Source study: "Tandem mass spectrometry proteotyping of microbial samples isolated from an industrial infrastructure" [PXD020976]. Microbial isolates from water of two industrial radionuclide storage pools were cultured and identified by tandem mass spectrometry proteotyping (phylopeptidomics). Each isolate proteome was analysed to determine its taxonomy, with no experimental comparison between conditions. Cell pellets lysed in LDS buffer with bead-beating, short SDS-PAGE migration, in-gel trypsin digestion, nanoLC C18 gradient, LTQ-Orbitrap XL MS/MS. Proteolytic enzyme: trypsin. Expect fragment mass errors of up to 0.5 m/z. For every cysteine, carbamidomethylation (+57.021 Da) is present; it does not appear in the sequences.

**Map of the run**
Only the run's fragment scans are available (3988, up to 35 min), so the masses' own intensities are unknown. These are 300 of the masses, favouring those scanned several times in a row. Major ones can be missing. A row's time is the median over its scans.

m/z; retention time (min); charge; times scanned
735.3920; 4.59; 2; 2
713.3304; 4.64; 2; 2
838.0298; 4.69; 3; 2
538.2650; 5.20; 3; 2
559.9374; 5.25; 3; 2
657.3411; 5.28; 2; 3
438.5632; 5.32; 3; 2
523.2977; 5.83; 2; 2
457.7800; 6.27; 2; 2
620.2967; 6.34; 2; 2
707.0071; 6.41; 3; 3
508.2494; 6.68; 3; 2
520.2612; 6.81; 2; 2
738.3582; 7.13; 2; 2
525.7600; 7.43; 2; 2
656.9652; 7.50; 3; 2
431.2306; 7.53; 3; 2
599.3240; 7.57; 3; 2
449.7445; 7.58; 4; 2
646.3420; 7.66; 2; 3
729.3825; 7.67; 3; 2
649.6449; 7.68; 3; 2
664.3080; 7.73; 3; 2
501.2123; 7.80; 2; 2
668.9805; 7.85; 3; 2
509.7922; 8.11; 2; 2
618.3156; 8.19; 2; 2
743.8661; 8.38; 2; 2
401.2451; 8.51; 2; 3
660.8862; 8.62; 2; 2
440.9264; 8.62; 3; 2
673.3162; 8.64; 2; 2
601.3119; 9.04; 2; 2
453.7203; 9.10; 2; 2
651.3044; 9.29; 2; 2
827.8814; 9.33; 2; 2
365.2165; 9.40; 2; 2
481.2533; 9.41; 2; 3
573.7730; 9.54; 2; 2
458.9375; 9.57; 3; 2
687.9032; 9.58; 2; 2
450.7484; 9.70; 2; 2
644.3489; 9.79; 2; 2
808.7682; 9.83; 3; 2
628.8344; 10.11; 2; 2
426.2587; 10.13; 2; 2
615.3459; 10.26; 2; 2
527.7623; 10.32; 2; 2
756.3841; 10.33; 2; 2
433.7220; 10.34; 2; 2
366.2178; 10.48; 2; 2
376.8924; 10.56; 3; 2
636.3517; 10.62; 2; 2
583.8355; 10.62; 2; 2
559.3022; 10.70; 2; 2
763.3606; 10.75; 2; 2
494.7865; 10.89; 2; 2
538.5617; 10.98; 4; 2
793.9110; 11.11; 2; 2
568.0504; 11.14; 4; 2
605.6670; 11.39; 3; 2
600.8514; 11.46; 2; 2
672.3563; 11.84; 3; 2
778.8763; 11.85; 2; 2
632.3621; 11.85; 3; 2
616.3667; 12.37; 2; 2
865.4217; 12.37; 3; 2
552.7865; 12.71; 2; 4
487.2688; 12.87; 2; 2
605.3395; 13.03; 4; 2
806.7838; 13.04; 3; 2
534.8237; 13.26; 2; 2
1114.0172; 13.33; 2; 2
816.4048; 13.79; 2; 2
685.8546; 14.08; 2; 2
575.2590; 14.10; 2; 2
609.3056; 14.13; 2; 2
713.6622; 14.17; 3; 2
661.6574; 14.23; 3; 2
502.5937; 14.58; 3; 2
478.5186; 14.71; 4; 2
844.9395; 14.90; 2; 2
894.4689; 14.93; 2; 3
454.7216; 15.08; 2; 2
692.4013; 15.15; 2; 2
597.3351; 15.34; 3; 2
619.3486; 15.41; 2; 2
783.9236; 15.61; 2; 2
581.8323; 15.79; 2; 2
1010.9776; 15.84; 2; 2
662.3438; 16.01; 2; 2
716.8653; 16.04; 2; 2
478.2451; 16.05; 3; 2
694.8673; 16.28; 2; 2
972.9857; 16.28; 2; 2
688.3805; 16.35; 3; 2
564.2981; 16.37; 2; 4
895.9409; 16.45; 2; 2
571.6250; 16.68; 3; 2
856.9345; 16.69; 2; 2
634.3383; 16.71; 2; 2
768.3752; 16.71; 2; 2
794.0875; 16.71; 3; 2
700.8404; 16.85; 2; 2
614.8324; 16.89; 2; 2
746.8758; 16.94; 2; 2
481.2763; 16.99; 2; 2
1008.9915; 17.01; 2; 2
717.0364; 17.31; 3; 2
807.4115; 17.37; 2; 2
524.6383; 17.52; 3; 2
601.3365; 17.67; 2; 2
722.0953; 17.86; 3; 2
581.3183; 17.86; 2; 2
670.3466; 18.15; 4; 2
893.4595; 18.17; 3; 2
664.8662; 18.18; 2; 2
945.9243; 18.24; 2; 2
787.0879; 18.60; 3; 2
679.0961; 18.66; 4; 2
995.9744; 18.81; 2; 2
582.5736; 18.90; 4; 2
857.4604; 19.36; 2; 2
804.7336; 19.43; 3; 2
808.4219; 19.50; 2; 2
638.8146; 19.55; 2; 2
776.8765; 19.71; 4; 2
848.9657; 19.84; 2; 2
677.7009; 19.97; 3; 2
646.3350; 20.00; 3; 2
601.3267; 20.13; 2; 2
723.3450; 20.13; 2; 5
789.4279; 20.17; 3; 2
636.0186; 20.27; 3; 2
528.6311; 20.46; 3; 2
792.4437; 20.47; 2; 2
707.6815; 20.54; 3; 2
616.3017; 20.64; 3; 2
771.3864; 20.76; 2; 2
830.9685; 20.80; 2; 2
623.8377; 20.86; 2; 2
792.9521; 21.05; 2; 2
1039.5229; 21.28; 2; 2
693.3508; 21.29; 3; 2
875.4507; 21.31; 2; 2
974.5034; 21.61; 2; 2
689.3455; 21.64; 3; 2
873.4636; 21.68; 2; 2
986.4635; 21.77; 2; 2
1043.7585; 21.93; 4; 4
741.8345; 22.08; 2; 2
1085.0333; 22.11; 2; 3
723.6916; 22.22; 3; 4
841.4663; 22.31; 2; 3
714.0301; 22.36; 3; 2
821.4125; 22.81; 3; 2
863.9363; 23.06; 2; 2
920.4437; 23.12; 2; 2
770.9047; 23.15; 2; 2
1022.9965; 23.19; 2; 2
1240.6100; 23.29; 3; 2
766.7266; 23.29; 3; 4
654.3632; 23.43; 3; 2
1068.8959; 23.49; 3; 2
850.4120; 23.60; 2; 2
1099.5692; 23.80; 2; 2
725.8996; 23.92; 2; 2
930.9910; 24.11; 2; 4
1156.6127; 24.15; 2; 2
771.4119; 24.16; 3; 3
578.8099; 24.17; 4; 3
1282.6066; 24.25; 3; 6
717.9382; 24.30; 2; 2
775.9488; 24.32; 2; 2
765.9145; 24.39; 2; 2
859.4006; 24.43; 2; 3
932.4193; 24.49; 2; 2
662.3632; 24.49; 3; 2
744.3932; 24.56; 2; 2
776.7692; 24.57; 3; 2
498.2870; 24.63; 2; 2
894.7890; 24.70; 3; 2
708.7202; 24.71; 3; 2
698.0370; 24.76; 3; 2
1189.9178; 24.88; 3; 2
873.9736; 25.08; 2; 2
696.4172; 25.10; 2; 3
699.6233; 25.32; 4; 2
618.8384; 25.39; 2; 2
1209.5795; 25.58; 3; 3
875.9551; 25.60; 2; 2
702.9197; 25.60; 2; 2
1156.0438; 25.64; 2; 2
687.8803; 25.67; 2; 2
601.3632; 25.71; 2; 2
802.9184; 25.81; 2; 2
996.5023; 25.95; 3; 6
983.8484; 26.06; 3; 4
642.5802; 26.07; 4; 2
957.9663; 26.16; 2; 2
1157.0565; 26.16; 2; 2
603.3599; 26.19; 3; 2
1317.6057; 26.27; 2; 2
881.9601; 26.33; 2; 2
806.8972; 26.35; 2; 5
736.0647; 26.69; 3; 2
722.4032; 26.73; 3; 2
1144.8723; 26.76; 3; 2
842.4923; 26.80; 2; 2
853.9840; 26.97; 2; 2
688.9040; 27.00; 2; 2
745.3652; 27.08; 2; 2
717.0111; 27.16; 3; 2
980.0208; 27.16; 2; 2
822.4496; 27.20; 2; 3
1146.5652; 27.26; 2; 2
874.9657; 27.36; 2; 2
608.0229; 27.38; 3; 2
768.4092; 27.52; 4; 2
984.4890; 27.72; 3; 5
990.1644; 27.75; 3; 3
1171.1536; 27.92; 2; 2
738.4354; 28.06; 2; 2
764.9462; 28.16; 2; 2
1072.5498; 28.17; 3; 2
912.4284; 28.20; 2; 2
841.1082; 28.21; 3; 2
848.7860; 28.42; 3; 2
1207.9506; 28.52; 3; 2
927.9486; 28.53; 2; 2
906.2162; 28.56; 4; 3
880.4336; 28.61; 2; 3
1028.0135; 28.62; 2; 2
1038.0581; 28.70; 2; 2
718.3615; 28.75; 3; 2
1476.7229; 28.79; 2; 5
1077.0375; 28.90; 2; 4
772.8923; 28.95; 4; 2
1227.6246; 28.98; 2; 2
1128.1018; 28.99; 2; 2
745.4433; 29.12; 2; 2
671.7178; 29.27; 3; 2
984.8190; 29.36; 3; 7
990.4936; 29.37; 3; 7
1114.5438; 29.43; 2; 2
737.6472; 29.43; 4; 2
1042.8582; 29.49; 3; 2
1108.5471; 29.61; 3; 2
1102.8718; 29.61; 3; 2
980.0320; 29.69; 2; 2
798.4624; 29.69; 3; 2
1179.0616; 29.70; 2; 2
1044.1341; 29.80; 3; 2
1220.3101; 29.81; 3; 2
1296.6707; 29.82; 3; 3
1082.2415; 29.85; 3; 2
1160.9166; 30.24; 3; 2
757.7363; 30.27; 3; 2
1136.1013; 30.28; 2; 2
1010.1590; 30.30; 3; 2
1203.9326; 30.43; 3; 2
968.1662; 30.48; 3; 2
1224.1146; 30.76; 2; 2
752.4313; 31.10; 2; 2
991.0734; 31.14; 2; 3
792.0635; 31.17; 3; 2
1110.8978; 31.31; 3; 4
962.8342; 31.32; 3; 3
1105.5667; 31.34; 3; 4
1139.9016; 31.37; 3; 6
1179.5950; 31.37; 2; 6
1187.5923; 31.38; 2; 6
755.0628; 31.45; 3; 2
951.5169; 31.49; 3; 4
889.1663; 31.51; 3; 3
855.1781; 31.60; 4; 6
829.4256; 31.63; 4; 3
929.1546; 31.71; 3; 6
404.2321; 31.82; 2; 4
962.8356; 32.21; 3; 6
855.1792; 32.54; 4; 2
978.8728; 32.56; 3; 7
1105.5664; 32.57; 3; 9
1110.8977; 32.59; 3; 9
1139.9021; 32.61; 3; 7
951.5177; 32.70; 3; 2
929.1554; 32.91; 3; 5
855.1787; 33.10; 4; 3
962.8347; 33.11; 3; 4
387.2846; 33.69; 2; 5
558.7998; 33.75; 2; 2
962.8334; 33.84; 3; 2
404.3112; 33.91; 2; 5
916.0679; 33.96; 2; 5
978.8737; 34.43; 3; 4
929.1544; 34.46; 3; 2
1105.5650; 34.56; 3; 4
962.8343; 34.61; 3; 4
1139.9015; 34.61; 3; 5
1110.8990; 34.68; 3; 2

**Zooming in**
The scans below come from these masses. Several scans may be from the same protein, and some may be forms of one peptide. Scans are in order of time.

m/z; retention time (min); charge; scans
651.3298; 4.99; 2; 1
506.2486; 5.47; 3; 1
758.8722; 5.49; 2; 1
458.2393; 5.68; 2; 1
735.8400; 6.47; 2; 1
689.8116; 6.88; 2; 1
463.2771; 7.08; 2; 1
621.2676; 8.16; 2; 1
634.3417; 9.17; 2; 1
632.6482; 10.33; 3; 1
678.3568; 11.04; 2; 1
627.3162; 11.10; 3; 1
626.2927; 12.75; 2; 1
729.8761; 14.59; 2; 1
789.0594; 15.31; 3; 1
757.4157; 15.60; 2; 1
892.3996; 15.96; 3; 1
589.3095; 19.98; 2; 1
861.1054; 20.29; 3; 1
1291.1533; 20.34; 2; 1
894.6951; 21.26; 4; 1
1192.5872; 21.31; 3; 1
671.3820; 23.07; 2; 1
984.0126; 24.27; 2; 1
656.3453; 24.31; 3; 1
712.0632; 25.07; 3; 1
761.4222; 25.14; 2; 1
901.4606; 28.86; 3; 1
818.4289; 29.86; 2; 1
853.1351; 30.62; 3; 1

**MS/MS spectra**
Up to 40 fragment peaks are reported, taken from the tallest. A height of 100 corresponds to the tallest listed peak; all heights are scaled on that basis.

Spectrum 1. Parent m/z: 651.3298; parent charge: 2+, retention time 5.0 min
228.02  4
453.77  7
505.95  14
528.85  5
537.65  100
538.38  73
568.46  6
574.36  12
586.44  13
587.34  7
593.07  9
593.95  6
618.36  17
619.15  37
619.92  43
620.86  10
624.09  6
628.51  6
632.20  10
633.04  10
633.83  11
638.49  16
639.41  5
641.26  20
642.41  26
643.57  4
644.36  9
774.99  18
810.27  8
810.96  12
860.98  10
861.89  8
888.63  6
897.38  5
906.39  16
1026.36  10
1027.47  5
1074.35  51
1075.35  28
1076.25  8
ID: VQPAPM(ox)TREEK (prob. 65%); else another sequence or form (prob. 35%)
From: Sialic acid transporter NanT (nanT_2, A0ABN9I1Z1, Ralstonia pickettii), if the peptide is right
Assignments:
b2 228.02
y7++ 453.77
y9-H2O++ 528.85
y9++ 537.65
precursor-H2O++ 642.41
y5-H2O 644.36
b8 897.38
y7 906.39
b9 1026.36
b9 iso1 1027.47
y9 1074.35
y9 iso1 1075.35

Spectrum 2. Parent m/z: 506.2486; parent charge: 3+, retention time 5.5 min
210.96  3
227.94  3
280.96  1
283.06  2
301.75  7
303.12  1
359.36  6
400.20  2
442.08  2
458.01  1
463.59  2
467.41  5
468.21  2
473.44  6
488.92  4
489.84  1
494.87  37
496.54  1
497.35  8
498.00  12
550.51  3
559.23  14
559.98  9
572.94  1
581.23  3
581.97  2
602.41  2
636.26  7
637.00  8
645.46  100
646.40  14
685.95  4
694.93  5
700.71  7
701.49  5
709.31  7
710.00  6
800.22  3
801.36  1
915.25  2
ID: VQGDERDDGLREK (prob. 99%)
From: Small ribosomal subunit protein uS5 (rpsE, B2UEK2, Ralstonia pickettii)
Assignments:
b2 227.94
y5++ 301.75
y6++ 359.36
y12+++ 473.44
y8++ 494.87
y9++ 559.23
y11-H2O++ 636.26
y11++ 645.46
b12++ 685.95
y12++ 709.31
b7 800.22
b7 iso1 801.36
b8 915.25

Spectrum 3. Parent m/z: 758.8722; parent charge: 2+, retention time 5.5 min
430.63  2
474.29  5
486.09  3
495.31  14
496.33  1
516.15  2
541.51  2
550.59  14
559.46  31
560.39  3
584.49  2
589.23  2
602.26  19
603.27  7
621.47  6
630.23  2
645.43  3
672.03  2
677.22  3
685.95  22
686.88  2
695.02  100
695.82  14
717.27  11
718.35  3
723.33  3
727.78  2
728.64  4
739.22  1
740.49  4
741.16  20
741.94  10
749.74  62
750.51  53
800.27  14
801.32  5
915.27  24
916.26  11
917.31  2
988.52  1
Same neutral mass as scan 2, in a different charge state and at about the same time. The peaks in common include scan 2's b7, b8, b12++, y9++ and y11++.
ID: VQGDERDDGLREK (prob. 99%)
From: Small ribosomal subunit protein uS5 (rpsE, B2UEK2, Ralstonia pickettii)
Assignments:
y9++ 559.46
y5 602.26
y5 iso1 603.27
y11++ 645.43
b12++ 685.95
y6 717.27
y6 iso1 718.35
precursor-H2O++ 749.74
b7 800.27
b7 iso1 801.32
b8 915.27
b8 iso1 916.26

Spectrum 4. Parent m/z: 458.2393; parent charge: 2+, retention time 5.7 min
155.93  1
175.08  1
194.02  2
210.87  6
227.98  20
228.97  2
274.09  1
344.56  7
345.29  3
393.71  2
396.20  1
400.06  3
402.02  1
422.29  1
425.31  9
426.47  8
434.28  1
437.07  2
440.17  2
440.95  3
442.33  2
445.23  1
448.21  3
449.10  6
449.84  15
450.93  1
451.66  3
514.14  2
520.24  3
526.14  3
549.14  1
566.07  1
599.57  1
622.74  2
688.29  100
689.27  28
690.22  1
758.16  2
ID: VQPAPM(ox)TR (prob. 40%); else another sequence or form (prob. 60%)
From: Sialic acid transporter NanT (nanT_2, A0ABN9I1Z1, Ralstonia pickettii), if the peptide is right
Assignments:
b2-NH3 210.87
b2 227.98
y6++ 344.56
precursor-H2O++ 449.10
y4 520.24
y6 688.29
y6 iso1 689.27

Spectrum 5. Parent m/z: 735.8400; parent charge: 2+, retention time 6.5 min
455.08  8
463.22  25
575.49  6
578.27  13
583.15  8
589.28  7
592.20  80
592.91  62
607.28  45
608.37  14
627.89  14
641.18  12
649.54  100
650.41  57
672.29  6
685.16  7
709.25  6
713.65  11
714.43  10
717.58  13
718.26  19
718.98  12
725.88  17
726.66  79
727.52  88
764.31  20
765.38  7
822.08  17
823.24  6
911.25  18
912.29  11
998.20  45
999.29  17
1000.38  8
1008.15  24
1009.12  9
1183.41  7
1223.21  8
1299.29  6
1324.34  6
ID: TADGQSFDADSKTK (prob. 99%)
From: Sialic acid transporter NanT (nanT_2, A0ABN9I1Z1, Ralstonia pickettii)
Assignments:
b5-H2O 455.08
y4 463.22
y5 578.27
y11-H2O++ 583.15
y11++ 592.20
y12++ or y6 649.54
y13++ 685.16
precursor-H2O++ 726.66
precursor-NH3++ 727.52
y7 764.31
y7 iso1 765.38
b8 822.08
b8 iso1 823.24
y8 911.25
y8 iso1 912.29
y9 998.20
y9 iso1 999.29
b10 1008.15
b10 iso1 1009.12
y11 1183.41
b12 1223.21
b13 1324.34

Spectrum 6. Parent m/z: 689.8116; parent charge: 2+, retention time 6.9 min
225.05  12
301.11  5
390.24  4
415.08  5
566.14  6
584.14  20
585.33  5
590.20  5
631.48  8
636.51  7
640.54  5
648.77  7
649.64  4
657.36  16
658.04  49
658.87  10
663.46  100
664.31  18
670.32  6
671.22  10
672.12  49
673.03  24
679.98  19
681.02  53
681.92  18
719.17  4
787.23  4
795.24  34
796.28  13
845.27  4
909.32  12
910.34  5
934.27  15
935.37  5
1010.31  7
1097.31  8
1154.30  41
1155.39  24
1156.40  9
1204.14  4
ID: SHGSTNPYNM(ox)VR (prob. 99%)
From: Small ribosomal subunit protein uS5 (rpsE, B2UEK2, Ralstonia pickettii)
Assignments:
b2 225.05
b6-H2O 566.14
b6 584.14
b6 iso1 585.33
precursor-H2O++ 681.02
y6 795.24
y6 iso1 796.28
y7 909.32
y7 iso1 910.34
y8 1010.31
y9 1097.31
y10 1154.30
y10 iso1 1155.39

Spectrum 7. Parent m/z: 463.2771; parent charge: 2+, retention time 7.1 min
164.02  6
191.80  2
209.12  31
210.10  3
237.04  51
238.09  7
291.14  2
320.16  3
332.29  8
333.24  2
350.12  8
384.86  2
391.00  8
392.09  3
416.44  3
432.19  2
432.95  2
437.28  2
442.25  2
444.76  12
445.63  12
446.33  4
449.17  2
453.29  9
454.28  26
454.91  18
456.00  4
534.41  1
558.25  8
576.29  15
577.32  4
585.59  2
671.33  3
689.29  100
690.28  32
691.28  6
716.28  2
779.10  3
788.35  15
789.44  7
ID: HVIIATGSK (prob. 99%)
From: Dihydrolipoyl dehydrogenase (lpd, A0ABN9I3C9, Ralstonia pickettii)
Assignments:
a2 209.12
b2 237.04
y3 291.14
b3 350.12
precursor-H2O++ 454.28
y6-H2O 558.25
y6 576.29
y6 iso1 577.32
y7-H2O 671.33
y7 689.29
y7 iso1 690.28
y8 788.35
y8 iso1 789.44

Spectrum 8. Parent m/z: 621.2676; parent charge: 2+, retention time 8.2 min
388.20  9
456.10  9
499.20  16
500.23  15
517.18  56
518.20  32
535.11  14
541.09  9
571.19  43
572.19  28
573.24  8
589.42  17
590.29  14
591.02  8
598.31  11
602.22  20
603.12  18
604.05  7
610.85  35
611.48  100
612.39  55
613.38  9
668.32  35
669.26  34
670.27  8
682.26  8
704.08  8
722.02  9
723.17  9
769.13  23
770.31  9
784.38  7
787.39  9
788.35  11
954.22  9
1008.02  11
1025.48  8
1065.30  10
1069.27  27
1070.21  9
Against scan 5, the neutral mass is about 229.14 Da lighter. Moved by the same mass: that scan's y7 to 535.11 (y5 here), y8 to 682.26 (y6 here), y9 to 769.13 (y7 here), y11 to 954.22 (y9 here).
ID: TADGQSFDADSK (prob. 99%)
From: Sialic acid transporter NanT (nanT_2, A0ABN9I1Z1, Ralstonia pickettii)
Assignments:
b5-NH3 456.10
y5 535.11
y11++ 571.19
y6 682.26
y7 769.13
y7 iso1 770.31
y9 954.22
y10 1069.27
y10 iso1 1070.21

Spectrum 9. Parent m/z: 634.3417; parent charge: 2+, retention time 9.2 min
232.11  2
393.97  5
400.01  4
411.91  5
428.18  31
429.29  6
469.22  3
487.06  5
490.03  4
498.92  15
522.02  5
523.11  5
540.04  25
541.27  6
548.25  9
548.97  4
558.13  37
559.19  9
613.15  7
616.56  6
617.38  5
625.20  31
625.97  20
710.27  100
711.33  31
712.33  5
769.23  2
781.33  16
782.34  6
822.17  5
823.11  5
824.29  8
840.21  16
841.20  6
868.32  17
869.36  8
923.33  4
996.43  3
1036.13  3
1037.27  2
ID: ATVQSAPNAPVGR (prob. 99%)
From: Sialic acid transporter NanT (nanT_2, A0ABN9I1Z1, Ralstonia pickettii)
Assignments:
y2 232.11
b4 400.01
y4 428.18
y4 iso1 429.29
b5-H2O 469.22
b5 487.06
y10++ 498.92
b6-H2O 540.04
y11++ 548.25
b6 558.13
b6 iso1 559.19
y6 613.15
precursor-H2O++ 625.20
y7 710.27
y7 iso1 711.33
b8 769.23
y8 781.33
y8 iso1 782.34
b9-H2O 822.17
b9 840.21
b9 iso1 841.20
y9 868.32
y9 iso1 869.36
y10 996.43

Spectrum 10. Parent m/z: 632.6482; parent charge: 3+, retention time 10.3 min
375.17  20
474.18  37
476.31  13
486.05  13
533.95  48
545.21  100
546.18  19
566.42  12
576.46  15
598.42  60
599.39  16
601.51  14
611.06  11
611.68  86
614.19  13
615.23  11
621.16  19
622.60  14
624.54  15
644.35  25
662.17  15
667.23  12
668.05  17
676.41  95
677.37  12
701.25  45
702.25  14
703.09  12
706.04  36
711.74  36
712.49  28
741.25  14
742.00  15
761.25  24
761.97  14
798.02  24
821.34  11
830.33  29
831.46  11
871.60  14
ID: GPM(ox)LAHKAEDEGVAVAER (prob. 99%)
From: Dihydrolipoyl dehydrogenase (lpd, A0ABN9I3C9, Ralstonia pickettii)
Assignments:
y3 375.17
y4 474.18
b9++ 476.31
b10++ 533.95
y5 545.21
y5 iso1 546.18
b11++ 598.42
y6 644.35
b13-H2O++ 667.23
b13++ 676.41
y7 701.25
y7 iso1 702.25
y13++ 706.04
b14++ 711.74
y14++ 741.25
b15++ 761.25
y15++ 798.02
y8 830.33
y8 iso1 831.46
y16++ 871.60

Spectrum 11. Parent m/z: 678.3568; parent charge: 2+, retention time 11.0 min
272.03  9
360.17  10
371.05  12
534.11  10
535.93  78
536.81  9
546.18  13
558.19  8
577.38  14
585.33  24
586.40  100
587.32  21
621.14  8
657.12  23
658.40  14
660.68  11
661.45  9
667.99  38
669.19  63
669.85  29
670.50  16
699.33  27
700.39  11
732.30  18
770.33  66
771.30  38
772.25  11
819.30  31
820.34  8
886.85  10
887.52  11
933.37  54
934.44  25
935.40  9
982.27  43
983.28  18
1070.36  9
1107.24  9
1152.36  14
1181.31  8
ID: ALTHYANPALER (prob. 99%)
From: Sialic acid transporter NanT (nanT_2, A0ABN9I1Z1, Ralstonia pickettii)
Assignments:
y9++ 535.93
a5 558.19
y10-H2O++ 577.38
y5 585.33
y10++ 586.40
b6 657.12
precursor-H2O++ 669.19
y6 699.33
y6 iso1 700.39
y7 770.33
y8 933.37
y8 iso1 934.44
y9 1070.36

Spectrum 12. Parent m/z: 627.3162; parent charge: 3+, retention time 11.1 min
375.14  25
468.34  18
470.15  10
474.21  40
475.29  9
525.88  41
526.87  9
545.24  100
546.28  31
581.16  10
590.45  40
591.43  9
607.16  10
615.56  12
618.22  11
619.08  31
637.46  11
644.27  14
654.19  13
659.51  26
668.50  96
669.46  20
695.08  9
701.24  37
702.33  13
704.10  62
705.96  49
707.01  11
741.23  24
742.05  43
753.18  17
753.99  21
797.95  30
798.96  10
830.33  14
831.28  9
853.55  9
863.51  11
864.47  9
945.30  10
Against scan 10, the neutral mass is about 16.00 Da lighter. The peaks in common include that scan's y4, y5, y6, y7, y8, y13++, y14++ and y15++. Moved by the same mass, divided by the ion's charge: that scan's b9++ to 468.34, b10++ to 525.88, b11++ to 590.45, b13++ to 668.50, b14++ to 704.10.
ID: GPMLAHKAEDEGVAVAER (prob. 99%)
From: Dihydrolipoyl dehydrogenase (lpd, A0ABN9I3C9, Ralstonia pickettii)
Assignments:
y3 375.14
b9++ 468.34
b5 470.15
y4 474.21
y4 iso1 475.29
b10++ 525.88
y5 545.24
y5 iso1 546.28
b11-H2O++ 581.16
b11++ 590.45
b6 607.16
b12++ 619.08
y12++ 637.46
y6 644.27
b13++ 668.50
y7 701.24
y7 iso1 702.33
b14++ 704.10
y13++ 705.96
y14++ 741.23
b15++ 753.18
y15++ 797.95
y8 830.33
y8 iso1 831.28
b17++ 853.55
y16++ 863.51
y9 945.30

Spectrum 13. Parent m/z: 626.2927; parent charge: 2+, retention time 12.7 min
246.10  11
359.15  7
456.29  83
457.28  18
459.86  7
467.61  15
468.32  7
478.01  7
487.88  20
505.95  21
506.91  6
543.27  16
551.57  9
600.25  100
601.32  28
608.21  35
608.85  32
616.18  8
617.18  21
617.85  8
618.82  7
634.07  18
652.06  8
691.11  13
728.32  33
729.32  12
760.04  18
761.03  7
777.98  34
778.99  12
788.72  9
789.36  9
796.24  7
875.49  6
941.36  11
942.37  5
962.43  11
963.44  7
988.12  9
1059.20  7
ID: ECSFQGSPIAR (prob. 99%)
From: Sialic acid transporter NanT (nanT_2, A0ABN9I1Z1, Ralstonia pickettii)
Assignments:
y2 246.10
y3 359.15
y4 456.29
y4 iso1 457.28
y5 543.27
y6 600.25
y6 iso1 601.32
precursor-H2O++ 617.18
b5 652.06
b6-H2O 691.11
y7 728.32
y7 iso1 729.32
b7 796.24
y8 875.49
y9 962.43
y9 iso1 963.44

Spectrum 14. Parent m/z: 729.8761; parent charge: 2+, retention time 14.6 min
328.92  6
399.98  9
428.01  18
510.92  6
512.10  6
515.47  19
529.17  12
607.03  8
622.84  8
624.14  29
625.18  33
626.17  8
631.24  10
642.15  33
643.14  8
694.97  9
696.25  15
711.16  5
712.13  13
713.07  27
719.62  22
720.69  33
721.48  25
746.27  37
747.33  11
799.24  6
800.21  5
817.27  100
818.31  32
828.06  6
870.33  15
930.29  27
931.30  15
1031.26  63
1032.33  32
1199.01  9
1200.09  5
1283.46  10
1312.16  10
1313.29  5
ID: VDNVTIADNEGALK (prob. 99%)
From: Dihydrolipoyl dehydrogenase (lpd, A0ABN9I3C9, Ralstonia pickettii)
Assignments:
b3 328.92
a4 or y8-H2O++ 399.98
b4 428.01
b5-H2O 510.92
b5 529.17
y12++ 622.84
b6-H2O 624.14
b6-NH3 625.18
b6-NH3 iso1 626.17
y6 631.24
b6 642.15
b6 iso1 643.14
b7-NH3 696.25
b7 713.07
precursor-H2O++ 720.69
y7 746.27
y7 iso1 747.33
y8-H2O 799.24
y8 817.27
y8 iso1 818.31
b8 828.06
y9 930.29
y9 iso1 931.30
y10 1031.26
y10 iso1 1032.33

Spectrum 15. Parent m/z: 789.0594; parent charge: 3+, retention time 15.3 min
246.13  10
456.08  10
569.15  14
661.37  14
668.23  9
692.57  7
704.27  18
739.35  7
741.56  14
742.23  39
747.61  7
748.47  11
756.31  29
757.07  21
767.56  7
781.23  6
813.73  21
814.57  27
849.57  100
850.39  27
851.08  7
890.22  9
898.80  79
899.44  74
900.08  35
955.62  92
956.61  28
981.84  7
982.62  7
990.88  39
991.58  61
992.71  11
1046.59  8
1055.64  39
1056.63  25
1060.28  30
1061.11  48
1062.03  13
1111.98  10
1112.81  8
ID: AALEAIVADQSKSEEERYEAR (prob. 99%)
From: Small ribosomal subunit protein uS14 (rpsN, B2UEK6, Ralstonia pickettii)
Assignments:
y2 246.13
b5 or y11-H2O+++ 456.08
b6 569.15
y17+++ 661.37
b7 668.23
y11++ 692.57
y18+++ 704.27
b8 739.35
y12-H2O++ 747.61
y12++ 756.31
y13++ 813.73
y14++ 849.57
y15++ 898.80
y16++ 955.62
y17-H2O++ 981.84
y17++ 990.88
y18-H2O++ 1046.59
y18++ 1055.64
b19++ 1060.28
y19++ 1111.98

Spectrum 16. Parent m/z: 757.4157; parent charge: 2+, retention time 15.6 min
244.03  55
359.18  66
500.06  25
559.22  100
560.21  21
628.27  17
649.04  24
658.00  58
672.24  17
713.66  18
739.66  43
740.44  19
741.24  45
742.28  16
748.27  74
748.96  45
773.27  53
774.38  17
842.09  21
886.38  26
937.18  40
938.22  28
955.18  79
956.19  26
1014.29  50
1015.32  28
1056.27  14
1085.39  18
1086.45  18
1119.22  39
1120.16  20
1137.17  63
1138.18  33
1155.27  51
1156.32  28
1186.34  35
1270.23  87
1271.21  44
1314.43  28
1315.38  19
ID: AQQTAQITITVDPK (prob. 99%)
From: Sialic acid transporter NanT (nanT_2, A0ABN9I1Z1, Ralstonia pickettii)
Assignments:
y2 244.03
y3 359.18
b5 500.06
y5 559.22
y5 iso1 560.21
b6 628.27
y12++ 658.00
y6 672.24
b7 741.24
b7 iso1 742.28
precursor-H2O++ 748.27
y7 773.27
y7 iso1 774.38
b8 842.09
y8 886.38
b9 955.18
b9 iso1 956.19
y9 1014.29
y9 iso1 1015.32
b10 1056.27
y10 1085.39
b11 1155.27
b11 iso1 1156.32
y11 1186.34
b12 1270.23
b12 iso1 1271.21
y12 1314.43
y12 iso1 1315.38

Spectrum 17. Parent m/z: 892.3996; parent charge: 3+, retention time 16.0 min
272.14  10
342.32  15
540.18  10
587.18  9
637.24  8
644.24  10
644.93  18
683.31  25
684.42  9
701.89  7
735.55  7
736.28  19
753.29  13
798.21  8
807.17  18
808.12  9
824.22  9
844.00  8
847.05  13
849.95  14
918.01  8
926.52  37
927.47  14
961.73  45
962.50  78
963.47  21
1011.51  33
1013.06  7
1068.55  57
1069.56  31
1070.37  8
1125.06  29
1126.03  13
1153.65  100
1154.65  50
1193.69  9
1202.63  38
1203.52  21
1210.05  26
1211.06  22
ID: AGQLGLNVACCEDNPYDDPKGEPR (prob. 99%)
From: Dihydrolipoyl dehydrogenase (lpd, A0ABN9I3C9, Ralstonia pickettii)
Assignments:
y2 272.14
y6++ 342.32
b6 540.18
y10++ 587.18
y11++ 644.24
y6 683.31
y6 iso1 684.42
y12++ 701.89
b8-H2O 735.55
b8-NH3 736.28
b8 753.29
y7 798.21
y21+++ 807.17
b9 824.22
y22+++ 849.95
y15++ 926.52
y16++ 961.73
y17++ 1011.51
y18++ 1068.55
y19++ 1125.06
y20++ 1153.65
b22-H2O++ 1193.69
b22++ 1202.63
y21++ 1210.05

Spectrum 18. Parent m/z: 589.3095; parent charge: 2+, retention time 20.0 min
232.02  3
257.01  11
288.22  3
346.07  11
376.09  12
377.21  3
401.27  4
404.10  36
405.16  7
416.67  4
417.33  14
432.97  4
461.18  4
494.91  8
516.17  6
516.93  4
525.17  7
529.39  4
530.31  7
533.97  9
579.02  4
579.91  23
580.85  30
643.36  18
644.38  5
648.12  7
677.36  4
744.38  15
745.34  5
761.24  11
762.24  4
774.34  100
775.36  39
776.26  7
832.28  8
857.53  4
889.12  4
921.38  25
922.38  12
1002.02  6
ID: AGQFPFLANGR (prob. 99%)
From: Dihydrolipoyl dehydrogenase (lpd, A0ABN9I3C9, Ralstonia pickettii)
Assignments:
y2 232.02
b3 257.01
y3 346.07
a4 376.09
b4 404.10
b4 iso1 405.16
y8++ 461.18
y9++ 525.17
y5 530.31
b6 648.12
y6 677.36
b7-NH3 744.38
b7-NH3 iso1 745.34
b7 761.24
b7 iso1 762.24
y7 774.34
y7 iso1 775.36
b8 832.28
y8 921.38
y8 iso1 922.38

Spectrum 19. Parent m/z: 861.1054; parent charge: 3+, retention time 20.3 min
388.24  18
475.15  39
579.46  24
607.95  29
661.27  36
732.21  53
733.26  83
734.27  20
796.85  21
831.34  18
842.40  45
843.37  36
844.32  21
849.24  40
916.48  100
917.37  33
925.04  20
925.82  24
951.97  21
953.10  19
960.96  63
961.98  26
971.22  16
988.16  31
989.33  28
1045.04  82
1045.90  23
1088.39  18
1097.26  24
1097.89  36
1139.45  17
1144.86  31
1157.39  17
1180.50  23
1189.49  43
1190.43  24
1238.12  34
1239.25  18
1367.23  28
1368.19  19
ID: TLAQSSASYETVEGPAGTVASVSIAGK (prob. 90%)
From: Sialic acid transporter NanT (nanT_2, A0ABN9I1Z1, Ralstonia pickettii)
Assignments:
y4 388.24
y5 475.15
y13++ 579.46
y14++ 607.95
y7 661.27
y8 732.21
b16++ 796.85
y9 831.34
b19-H2O++ 916.48
b19++ 925.82
b20-H2O++ 951.97
b20++ 960.96
y11-H2O 971.22
b22-H2O++ 1045.04
b23-H2O++ 1088.39
b23++ 1097.89
b24-H2O++ 1144.86
y13 1157.39
b25-H2O++ 1180.50
b25++ 1189.49
b13 1367.23
b13 iso1 1368.19

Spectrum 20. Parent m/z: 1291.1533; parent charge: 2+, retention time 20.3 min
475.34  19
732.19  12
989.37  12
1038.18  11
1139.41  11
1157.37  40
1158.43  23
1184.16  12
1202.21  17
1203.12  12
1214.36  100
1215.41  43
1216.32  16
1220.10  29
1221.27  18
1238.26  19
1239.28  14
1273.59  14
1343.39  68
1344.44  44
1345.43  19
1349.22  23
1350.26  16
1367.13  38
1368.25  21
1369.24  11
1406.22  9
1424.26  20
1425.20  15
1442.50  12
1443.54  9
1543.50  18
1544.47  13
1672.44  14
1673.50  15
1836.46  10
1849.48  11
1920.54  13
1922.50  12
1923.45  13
ID: TLAQSSASYETVEGPAGTVASVSIAGK (prob. 90%)
From: Sialic acid transporter NanT (nanT_2, A0ABN9I1Z1, Ralstonia pickettii)
Assignments:
y8 732.19
y11 989.37
b10 1038.18
y13 1157.37
y13 iso1 1158.43
y14 1214.36
y14 iso1 1215.41
b12 1238.26
b12 iso1 1239.28
y15 1343.39
y15 iso1 1344.44
b14 1424.26
b14 iso1 1425.20
y16 1442.50
y16 iso1 1443.54
y17 1543.50
y17 iso1 1544.47
y18 1672.44
y18 iso1 1673.50
b19 1849.48
b20 1920.54

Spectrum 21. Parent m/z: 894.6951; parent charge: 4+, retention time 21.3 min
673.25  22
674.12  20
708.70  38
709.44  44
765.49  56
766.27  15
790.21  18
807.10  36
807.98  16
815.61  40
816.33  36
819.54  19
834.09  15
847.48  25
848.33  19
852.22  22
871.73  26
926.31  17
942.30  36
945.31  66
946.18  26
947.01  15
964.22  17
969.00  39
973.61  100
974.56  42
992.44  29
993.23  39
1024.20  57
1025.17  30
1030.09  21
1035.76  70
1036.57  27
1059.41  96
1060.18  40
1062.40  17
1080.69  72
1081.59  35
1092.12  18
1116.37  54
ID: ATEVAEAAGHAAEHALTPSAYIAEHLQNFNSIGGK (prob. 90%)
From: ATP synthase subunit a (atpB, A0A7X2LBU7, Ralstonia pickettii)
Assignments:
b14++ 673.25
b16++ 765.49
y22+++ 790.21
b17++ 816.33
b26+++ 871.73
y26+++ 926.31
y27+++ 945.31
y28+++ 969.00
y18++ 973.61
y19++ 1024.20
y30+++ 1035.76
y31+++ 1059.41
y20++ 1080.69
y21++ 1116.37

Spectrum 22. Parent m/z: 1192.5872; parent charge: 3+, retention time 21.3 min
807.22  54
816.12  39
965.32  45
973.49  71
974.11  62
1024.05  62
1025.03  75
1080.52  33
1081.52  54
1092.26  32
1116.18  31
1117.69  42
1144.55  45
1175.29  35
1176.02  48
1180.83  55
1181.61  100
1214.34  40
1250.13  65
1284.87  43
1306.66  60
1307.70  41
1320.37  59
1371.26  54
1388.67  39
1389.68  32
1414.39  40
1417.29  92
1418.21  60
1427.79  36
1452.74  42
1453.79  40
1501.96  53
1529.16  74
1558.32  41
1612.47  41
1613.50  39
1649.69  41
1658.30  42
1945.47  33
The same neutral mass as scan 21, at another charge and at about the same time. Shared peaks include that scan's b17++, y18++, y19++, y20++ and y21++.
ID: ATEVAEAAGHAAEHALTPSAYIAEHLQNFNSIGGK (prob. 99%)
From: ATP synthase subunit a (atpB, A0A7X2LBU7, Ralstonia pickettii)
Assignments:
b17++ 816.12
y18++ 973.49
y19++ 1024.05
b21++ 1025.03
y20++ 1080.52
b22++ 1081.52
y21++ 1116.18
b24++ 1181.61
b25++ 1250.13
y24++ 1284.87
b26++ 1306.66
y25++ 1320.37
y26++ 1388.67
y27++ 1417.29
b28++ 1427.79
y28++ 1452.74
b30++ 1558.32
b32++ 1658.30

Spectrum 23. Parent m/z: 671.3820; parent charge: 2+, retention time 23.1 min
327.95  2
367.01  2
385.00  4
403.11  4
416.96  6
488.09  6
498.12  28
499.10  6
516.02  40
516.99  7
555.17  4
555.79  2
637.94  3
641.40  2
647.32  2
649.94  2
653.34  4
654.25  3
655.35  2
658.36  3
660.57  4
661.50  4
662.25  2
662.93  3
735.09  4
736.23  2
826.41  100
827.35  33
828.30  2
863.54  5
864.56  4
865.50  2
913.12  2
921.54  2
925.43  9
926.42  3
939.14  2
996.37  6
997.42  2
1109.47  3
ID: MTIAVPAAAIIDR (prob. 99%)
From: Acyl-[acyl-carrier-protein] dehydrogenase MbtN (DEE74_13365, A0A9Q2BZ80, Ralstonia pickettii)
Assignments:
y3-H2O 385.00
y3 403.11
b4 416.96
a5 488.09
b5-H2O or y4-H2O 498.12
y4 or b5 516.02
y11++ 555.17
y6 658.36
y8 826.41
y8 iso1 827.35
b10-H2O 921.54
y9 925.43
y9 iso1 926.42
y10 996.37
y10 iso1 997.42
y11 1109.47

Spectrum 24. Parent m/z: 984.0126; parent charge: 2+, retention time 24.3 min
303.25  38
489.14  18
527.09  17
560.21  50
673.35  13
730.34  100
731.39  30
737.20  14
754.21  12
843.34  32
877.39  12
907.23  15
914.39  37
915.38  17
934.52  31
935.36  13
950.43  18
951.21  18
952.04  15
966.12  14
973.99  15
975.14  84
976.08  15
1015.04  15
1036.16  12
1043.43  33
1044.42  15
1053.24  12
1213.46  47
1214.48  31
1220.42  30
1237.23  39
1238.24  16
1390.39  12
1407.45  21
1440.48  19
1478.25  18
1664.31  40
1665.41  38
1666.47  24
ID: VPNTDNLGLEAIGLAADQR (prob. 99%)
From: Dihydrolipoyl dehydrogenase (lpd, A0ABN9I3C9, Ralstonia pickettii)
Assignments:
y2 303.25
y4 489.14
b5 527.09
y5 560.21
y6 673.35
y7 730.34
y7 iso1 731.39
b7-NH3 737.20
b7 754.21
y8 843.34
b9-NH3 907.23
y9 914.39
y9 iso1 915.38
y18++ 934.52
precursor-H2O++ 975.14
y10 1043.43
y10 iso1 1044.42
b10 1053.24
y12 1213.46
y12 iso1 1214.48
b12-NH3 1220.42
b14 1407.45
y14 1440.48

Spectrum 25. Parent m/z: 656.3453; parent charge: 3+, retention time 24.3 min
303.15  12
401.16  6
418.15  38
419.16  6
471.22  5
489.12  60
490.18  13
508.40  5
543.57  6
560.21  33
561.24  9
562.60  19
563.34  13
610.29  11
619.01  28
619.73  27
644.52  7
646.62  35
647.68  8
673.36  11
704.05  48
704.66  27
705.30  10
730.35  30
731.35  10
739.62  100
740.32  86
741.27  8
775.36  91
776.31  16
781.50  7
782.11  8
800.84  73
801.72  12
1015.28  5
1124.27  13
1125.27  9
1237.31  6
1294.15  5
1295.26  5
The same neutral mass as scan 24, at another charge and at about the same time. Recurring here: that scan's y2, y4, y5, y6 and y7.
ID: VPNTDNLGLEAIGLAADQR (prob. 90%)
From: Dihydrolipoyl dehydrogenase (lpd, A0ABN9I3C9, Ralstonia pickettii)
Assignments:
y2 303.15
y3-NH3 401.16
y3 418.15
y3 iso1 419.16
y4-H2O 471.22
y4 489.12
y4 iso1 490.18
y5 560.21
y5 iso1 561.24
b11++ 562.60
b12-H2O++ 610.29
b12++ 619.73
y6 673.36
b14++ 704.05
y7 730.35
y7 iso1 731.35
b15++ 739.62
b16++ 775.36

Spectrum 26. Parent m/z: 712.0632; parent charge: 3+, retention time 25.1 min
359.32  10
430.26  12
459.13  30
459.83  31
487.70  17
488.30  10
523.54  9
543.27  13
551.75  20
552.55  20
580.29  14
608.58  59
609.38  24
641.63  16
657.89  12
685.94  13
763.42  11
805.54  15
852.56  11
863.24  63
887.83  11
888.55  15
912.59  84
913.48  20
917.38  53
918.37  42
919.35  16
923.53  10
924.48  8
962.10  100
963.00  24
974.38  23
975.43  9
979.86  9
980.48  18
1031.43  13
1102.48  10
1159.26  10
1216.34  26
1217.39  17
ID: SKEFDVLVIGAGPGGYIAAIR with an M+1 precursor (prob. 99%)
From: Dihydrolipoyl dehydrogenase (lpd, A0ABN9I3C9, Ralstonia pickettii)
Assignments:
y4 430.26
y9++ 459.13
b8++ 459.83
y10++ 487.70
y11++ 523.54
y5 543.27
y12++ 551.75
b11++ 580.29
b12++ or y13++ 608.58
y14++ 657.89
b14++ 685.94
y7 763.42
b17++ 852.56
b18++ 887.83
y9 917.38
b19++ 923.53
y10 974.38
y10 iso1 975.43
b20++ 980.48
b9 1031.43
y12 1102.48

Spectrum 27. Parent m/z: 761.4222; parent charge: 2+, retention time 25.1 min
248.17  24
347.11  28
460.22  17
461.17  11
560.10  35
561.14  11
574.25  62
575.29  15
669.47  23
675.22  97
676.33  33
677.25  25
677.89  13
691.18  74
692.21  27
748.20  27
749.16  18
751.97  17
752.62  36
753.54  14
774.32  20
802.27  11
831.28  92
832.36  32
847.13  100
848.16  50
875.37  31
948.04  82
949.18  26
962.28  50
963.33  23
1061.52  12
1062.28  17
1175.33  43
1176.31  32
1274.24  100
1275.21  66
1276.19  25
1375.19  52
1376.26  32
ID: AIFEVMGVTNIVTK (prob. 99%)
From: Small ribosomal subunit protein uS5 (rpsE, B2UEK2, Ralstonia pickettii)
Assignments:
y2 248.17
y3 347.11
y4 460.22
b5 560.10
b5 iso1 561.14
y5 574.25
y5 iso1 575.29
y12++ 669.47
y6 675.22
y6 iso1 676.33
b6 691.18
b6 iso1 692.21
b7 748.20
precursor-H2O++ 752.62
y7 774.32
y8 831.28
y8 iso1 832.36
b8 847.13
b8 iso1 848.16
y9 962.28
y9 iso1 963.33
y10 1061.52
b10 1062.28
b11 1175.33
b11 iso1 1176.31
b12 1274.24
b12 iso1 1275.21

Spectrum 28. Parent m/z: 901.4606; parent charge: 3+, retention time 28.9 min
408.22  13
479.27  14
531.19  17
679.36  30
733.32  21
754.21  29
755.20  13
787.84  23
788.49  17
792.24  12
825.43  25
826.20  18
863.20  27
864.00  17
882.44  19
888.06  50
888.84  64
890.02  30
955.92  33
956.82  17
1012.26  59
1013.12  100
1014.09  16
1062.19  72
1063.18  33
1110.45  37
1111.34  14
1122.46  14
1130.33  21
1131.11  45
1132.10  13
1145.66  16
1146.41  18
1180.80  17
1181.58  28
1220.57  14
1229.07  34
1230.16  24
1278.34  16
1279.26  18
ID: DILTHVLDTAQQFVSVSDSDREVK (prob. 90%)
From: Aspartate carbamoyltransferase (pyrB, A0ABM9ILJ3, Ralstonia pickettii)
Assignments:
y4 531.19
b6 679.36
y6 733.32
y20+++ 754.21
y21+++ 787.84
y23+++ 863.20
y17++ 955.92
y18++ 1012.26
y19++ 1062.19
y21++ 1181.58
y11 1220.57
b22++ 1229.07

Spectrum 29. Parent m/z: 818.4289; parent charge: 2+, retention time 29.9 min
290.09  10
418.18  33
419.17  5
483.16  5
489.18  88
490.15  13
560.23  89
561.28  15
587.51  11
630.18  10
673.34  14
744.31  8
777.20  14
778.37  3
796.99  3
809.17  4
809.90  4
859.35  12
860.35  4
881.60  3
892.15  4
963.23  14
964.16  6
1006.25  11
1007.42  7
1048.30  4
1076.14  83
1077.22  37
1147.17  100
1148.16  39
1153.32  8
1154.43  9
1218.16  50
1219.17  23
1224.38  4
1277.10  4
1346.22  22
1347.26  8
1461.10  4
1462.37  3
ID: AAVVAAFFDALAAQDR (prob. 99%)
From: Cobalt-zinc-cadmium resistance protein CzcC (czcC_1, A0A2P4REE1, Ralstonia pickettii)
Assignments:
y2 290.09
y3 418.18
y3 iso1 419.17
b6 483.16
y4 489.18
y4 iso1 490.15
y5 560.23
y5 iso1 561.28
b7 630.18
y6 673.34
y7 744.31
b8 777.20
b8 iso1 778.37
precursor-H2O++ 809.17
y8 859.35
y8 iso1 860.35
b9 892.15
b10 963.23
b10 iso1 964.16
y9 1006.25
y9 iso1 1007.42
a11 1048.30
b11 1076.14
b11 iso1 1077.22
b12 1147.17
b12 iso1 1148.16
y10 1153.32
b13 1218.16
b13 iso1 1219.17
y11 1224.38
b14 1346.22
b14 iso1 1347.26

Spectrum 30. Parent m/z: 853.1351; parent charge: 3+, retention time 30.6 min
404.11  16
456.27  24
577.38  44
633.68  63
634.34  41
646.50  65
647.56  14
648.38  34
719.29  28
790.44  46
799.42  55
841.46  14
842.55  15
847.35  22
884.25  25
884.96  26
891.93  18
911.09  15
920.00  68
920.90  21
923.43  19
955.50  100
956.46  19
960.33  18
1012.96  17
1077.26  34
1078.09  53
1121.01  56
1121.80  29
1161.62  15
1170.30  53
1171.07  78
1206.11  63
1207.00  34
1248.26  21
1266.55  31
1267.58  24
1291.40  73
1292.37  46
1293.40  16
ID: RLGAEVTILEALPSFLGAADESVAK (prob. 99%)
From: Dihydrolipoyl dehydrogenase (lpd, A0ABN9I3C9, Ralstonia pickettii)
Assignments:
y4 404.11
b11++ 577.38
b12++ 633.68
y13++ 646.50
y6 648.38
y7 719.29
y8 790.44
b15++ 799.42
y9 847.35
b17++ 884.96
b18-H2O++ 911.09
b18++ 920.00
b19++ 955.50
y10 960.33
b20++ 1012.96
b22++ 1121.01
b23-H2O++ 1161.62
b23++ 1171.07
b24++ 1206.11
b12 1266.55
b12 iso1 1267.58
y13 1291.40
y13 iso1 1292.37

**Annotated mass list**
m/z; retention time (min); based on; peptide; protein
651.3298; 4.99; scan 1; VQPAPM(ox)TREEK (uncertain); Sialic acid transporter NanT (A0ABN9I1Z1), if the peptide is right
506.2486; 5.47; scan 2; VQGDERDDGLREK; rpsE
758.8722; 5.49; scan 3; VQGDERDDGLREK; rpsE
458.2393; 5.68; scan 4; VQPAPM(ox)TR (only a guess); Sialic acid transporter NanT (A0ABN9I1Z1), if the peptide is right
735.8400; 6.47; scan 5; TADGQSFDADSKTK; Sialic acid transporter NanT (A0ABN9I1Z1)
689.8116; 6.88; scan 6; SHGSTNPYNM(ox)VR; rpsE
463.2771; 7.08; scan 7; HVIIATGSK; lpd
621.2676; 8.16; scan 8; TADGQSFDADSK; Sialic acid transporter NanT (A0ABN9I1Z1)
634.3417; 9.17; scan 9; ATVQSAPNAPVGR; Sialic acid transporter NanT (A0ABN9I1Z1)
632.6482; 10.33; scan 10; GPM(ox)LAHKAEDEGVAVAER; lpd
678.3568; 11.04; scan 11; ALTHYANPALER; Sialic acid transporter NanT (A0ABN9I1Z1)
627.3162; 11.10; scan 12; GPMLAHKAEDEGVAVAER; lpd
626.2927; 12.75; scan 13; ECSFQGSPIAR; Sialic acid transporter NanT (A0ABN9I1Z1)
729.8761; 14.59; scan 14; VDNVTIADNEGALK; lpd
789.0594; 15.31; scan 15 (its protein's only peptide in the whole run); AALEAIVADQSKSEEERYEAR; rpsN (rests on one peptide)
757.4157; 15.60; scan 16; AQQTAQITITVDPK; Sialic acid transporter NanT (A0ABN9I1Z1)
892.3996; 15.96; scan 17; AGQLGLNVACCEDNPYDDPKGEPR; lpd
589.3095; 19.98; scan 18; AGQFPFLANGR; lpd
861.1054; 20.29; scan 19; TLAQSSASYETVEGPAGTVASVSIAGK; Sialic acid transporter NanT (A0ABN9I1Z1)
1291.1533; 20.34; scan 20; TLAQSSASYETVEGPAGTVASVSIAGK; Sialic acid transporter NanT (A0ABN9I1Z1)
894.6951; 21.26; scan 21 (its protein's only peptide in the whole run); ATEVAEAAGHAAEHALTPSAYIAEHLQNFNSIGGK; atpB (rests on one peptide)
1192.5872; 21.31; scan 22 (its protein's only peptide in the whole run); ATEVAEAAGHAAEHALTPSAYIAEHLQNFNSIGGK; atpB (rests on one peptide)
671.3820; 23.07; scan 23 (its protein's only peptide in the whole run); MTIAVPAAAIIDR; Acyl-[acyl-carrier-protein] dehydrogenase MbtN (A0A9Q2BZ80) (rests on one peptide)
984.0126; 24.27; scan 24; VPNTDNLGLEAIGLAADQR; lpd
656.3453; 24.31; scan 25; VPNTDNLGLEAIGLAADQR; lpd
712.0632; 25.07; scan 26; SKEFDVLVIGAGPGGYIAAIR with an M+1 precursor; lpd
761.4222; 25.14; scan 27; AIFEVMGVTNIVTK; rpsE
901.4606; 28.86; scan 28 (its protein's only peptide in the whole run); DILTHVLDTAQQFVSVSDSDREVK; pyrB (rests on one peptide)
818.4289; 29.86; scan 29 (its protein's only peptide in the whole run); AAVVAAFFDALAAQDR; Cobalt-zinc-cadmium resistance protein CzcC (A0A2P4REE1) (rests on one peptide)
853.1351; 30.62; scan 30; RLGAEVTILEALPSFLGAADESVAK; lpd

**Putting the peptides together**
- Scans 2, 3, 6 and 27: 3 peptides of Small ribosomal subunit protein uS5 (rpsE, B2UEK2, Ralstonia pickettii). These scans cover residues 8-20 and 119-144 of its 172 residues.
- Scans 5, 8, 9, 11, 13, 16, 19 and 20: 7 peptides of Sialic acid transporter NanT (nanT_2, A0ABN9I1Z1, Ralstonia pickettii). These scans cover residues 2-14, 339-375, 389-415 and 425-438 of its 567 residues. Scans 1 and 4 may belong here too.
- Scans 7, 10, 12, 14, 17, 18, 24, 25, 26 and 30: 8 peptides of Dihydrolipoyl dehydrogenase (lpd, A0ABN9I3C9, Ralstonia pickettii). These scans cover residues 2-46, 151-159, 168-181, 207-231, 286-304, 329-346 and 388-398 of its 478 residues.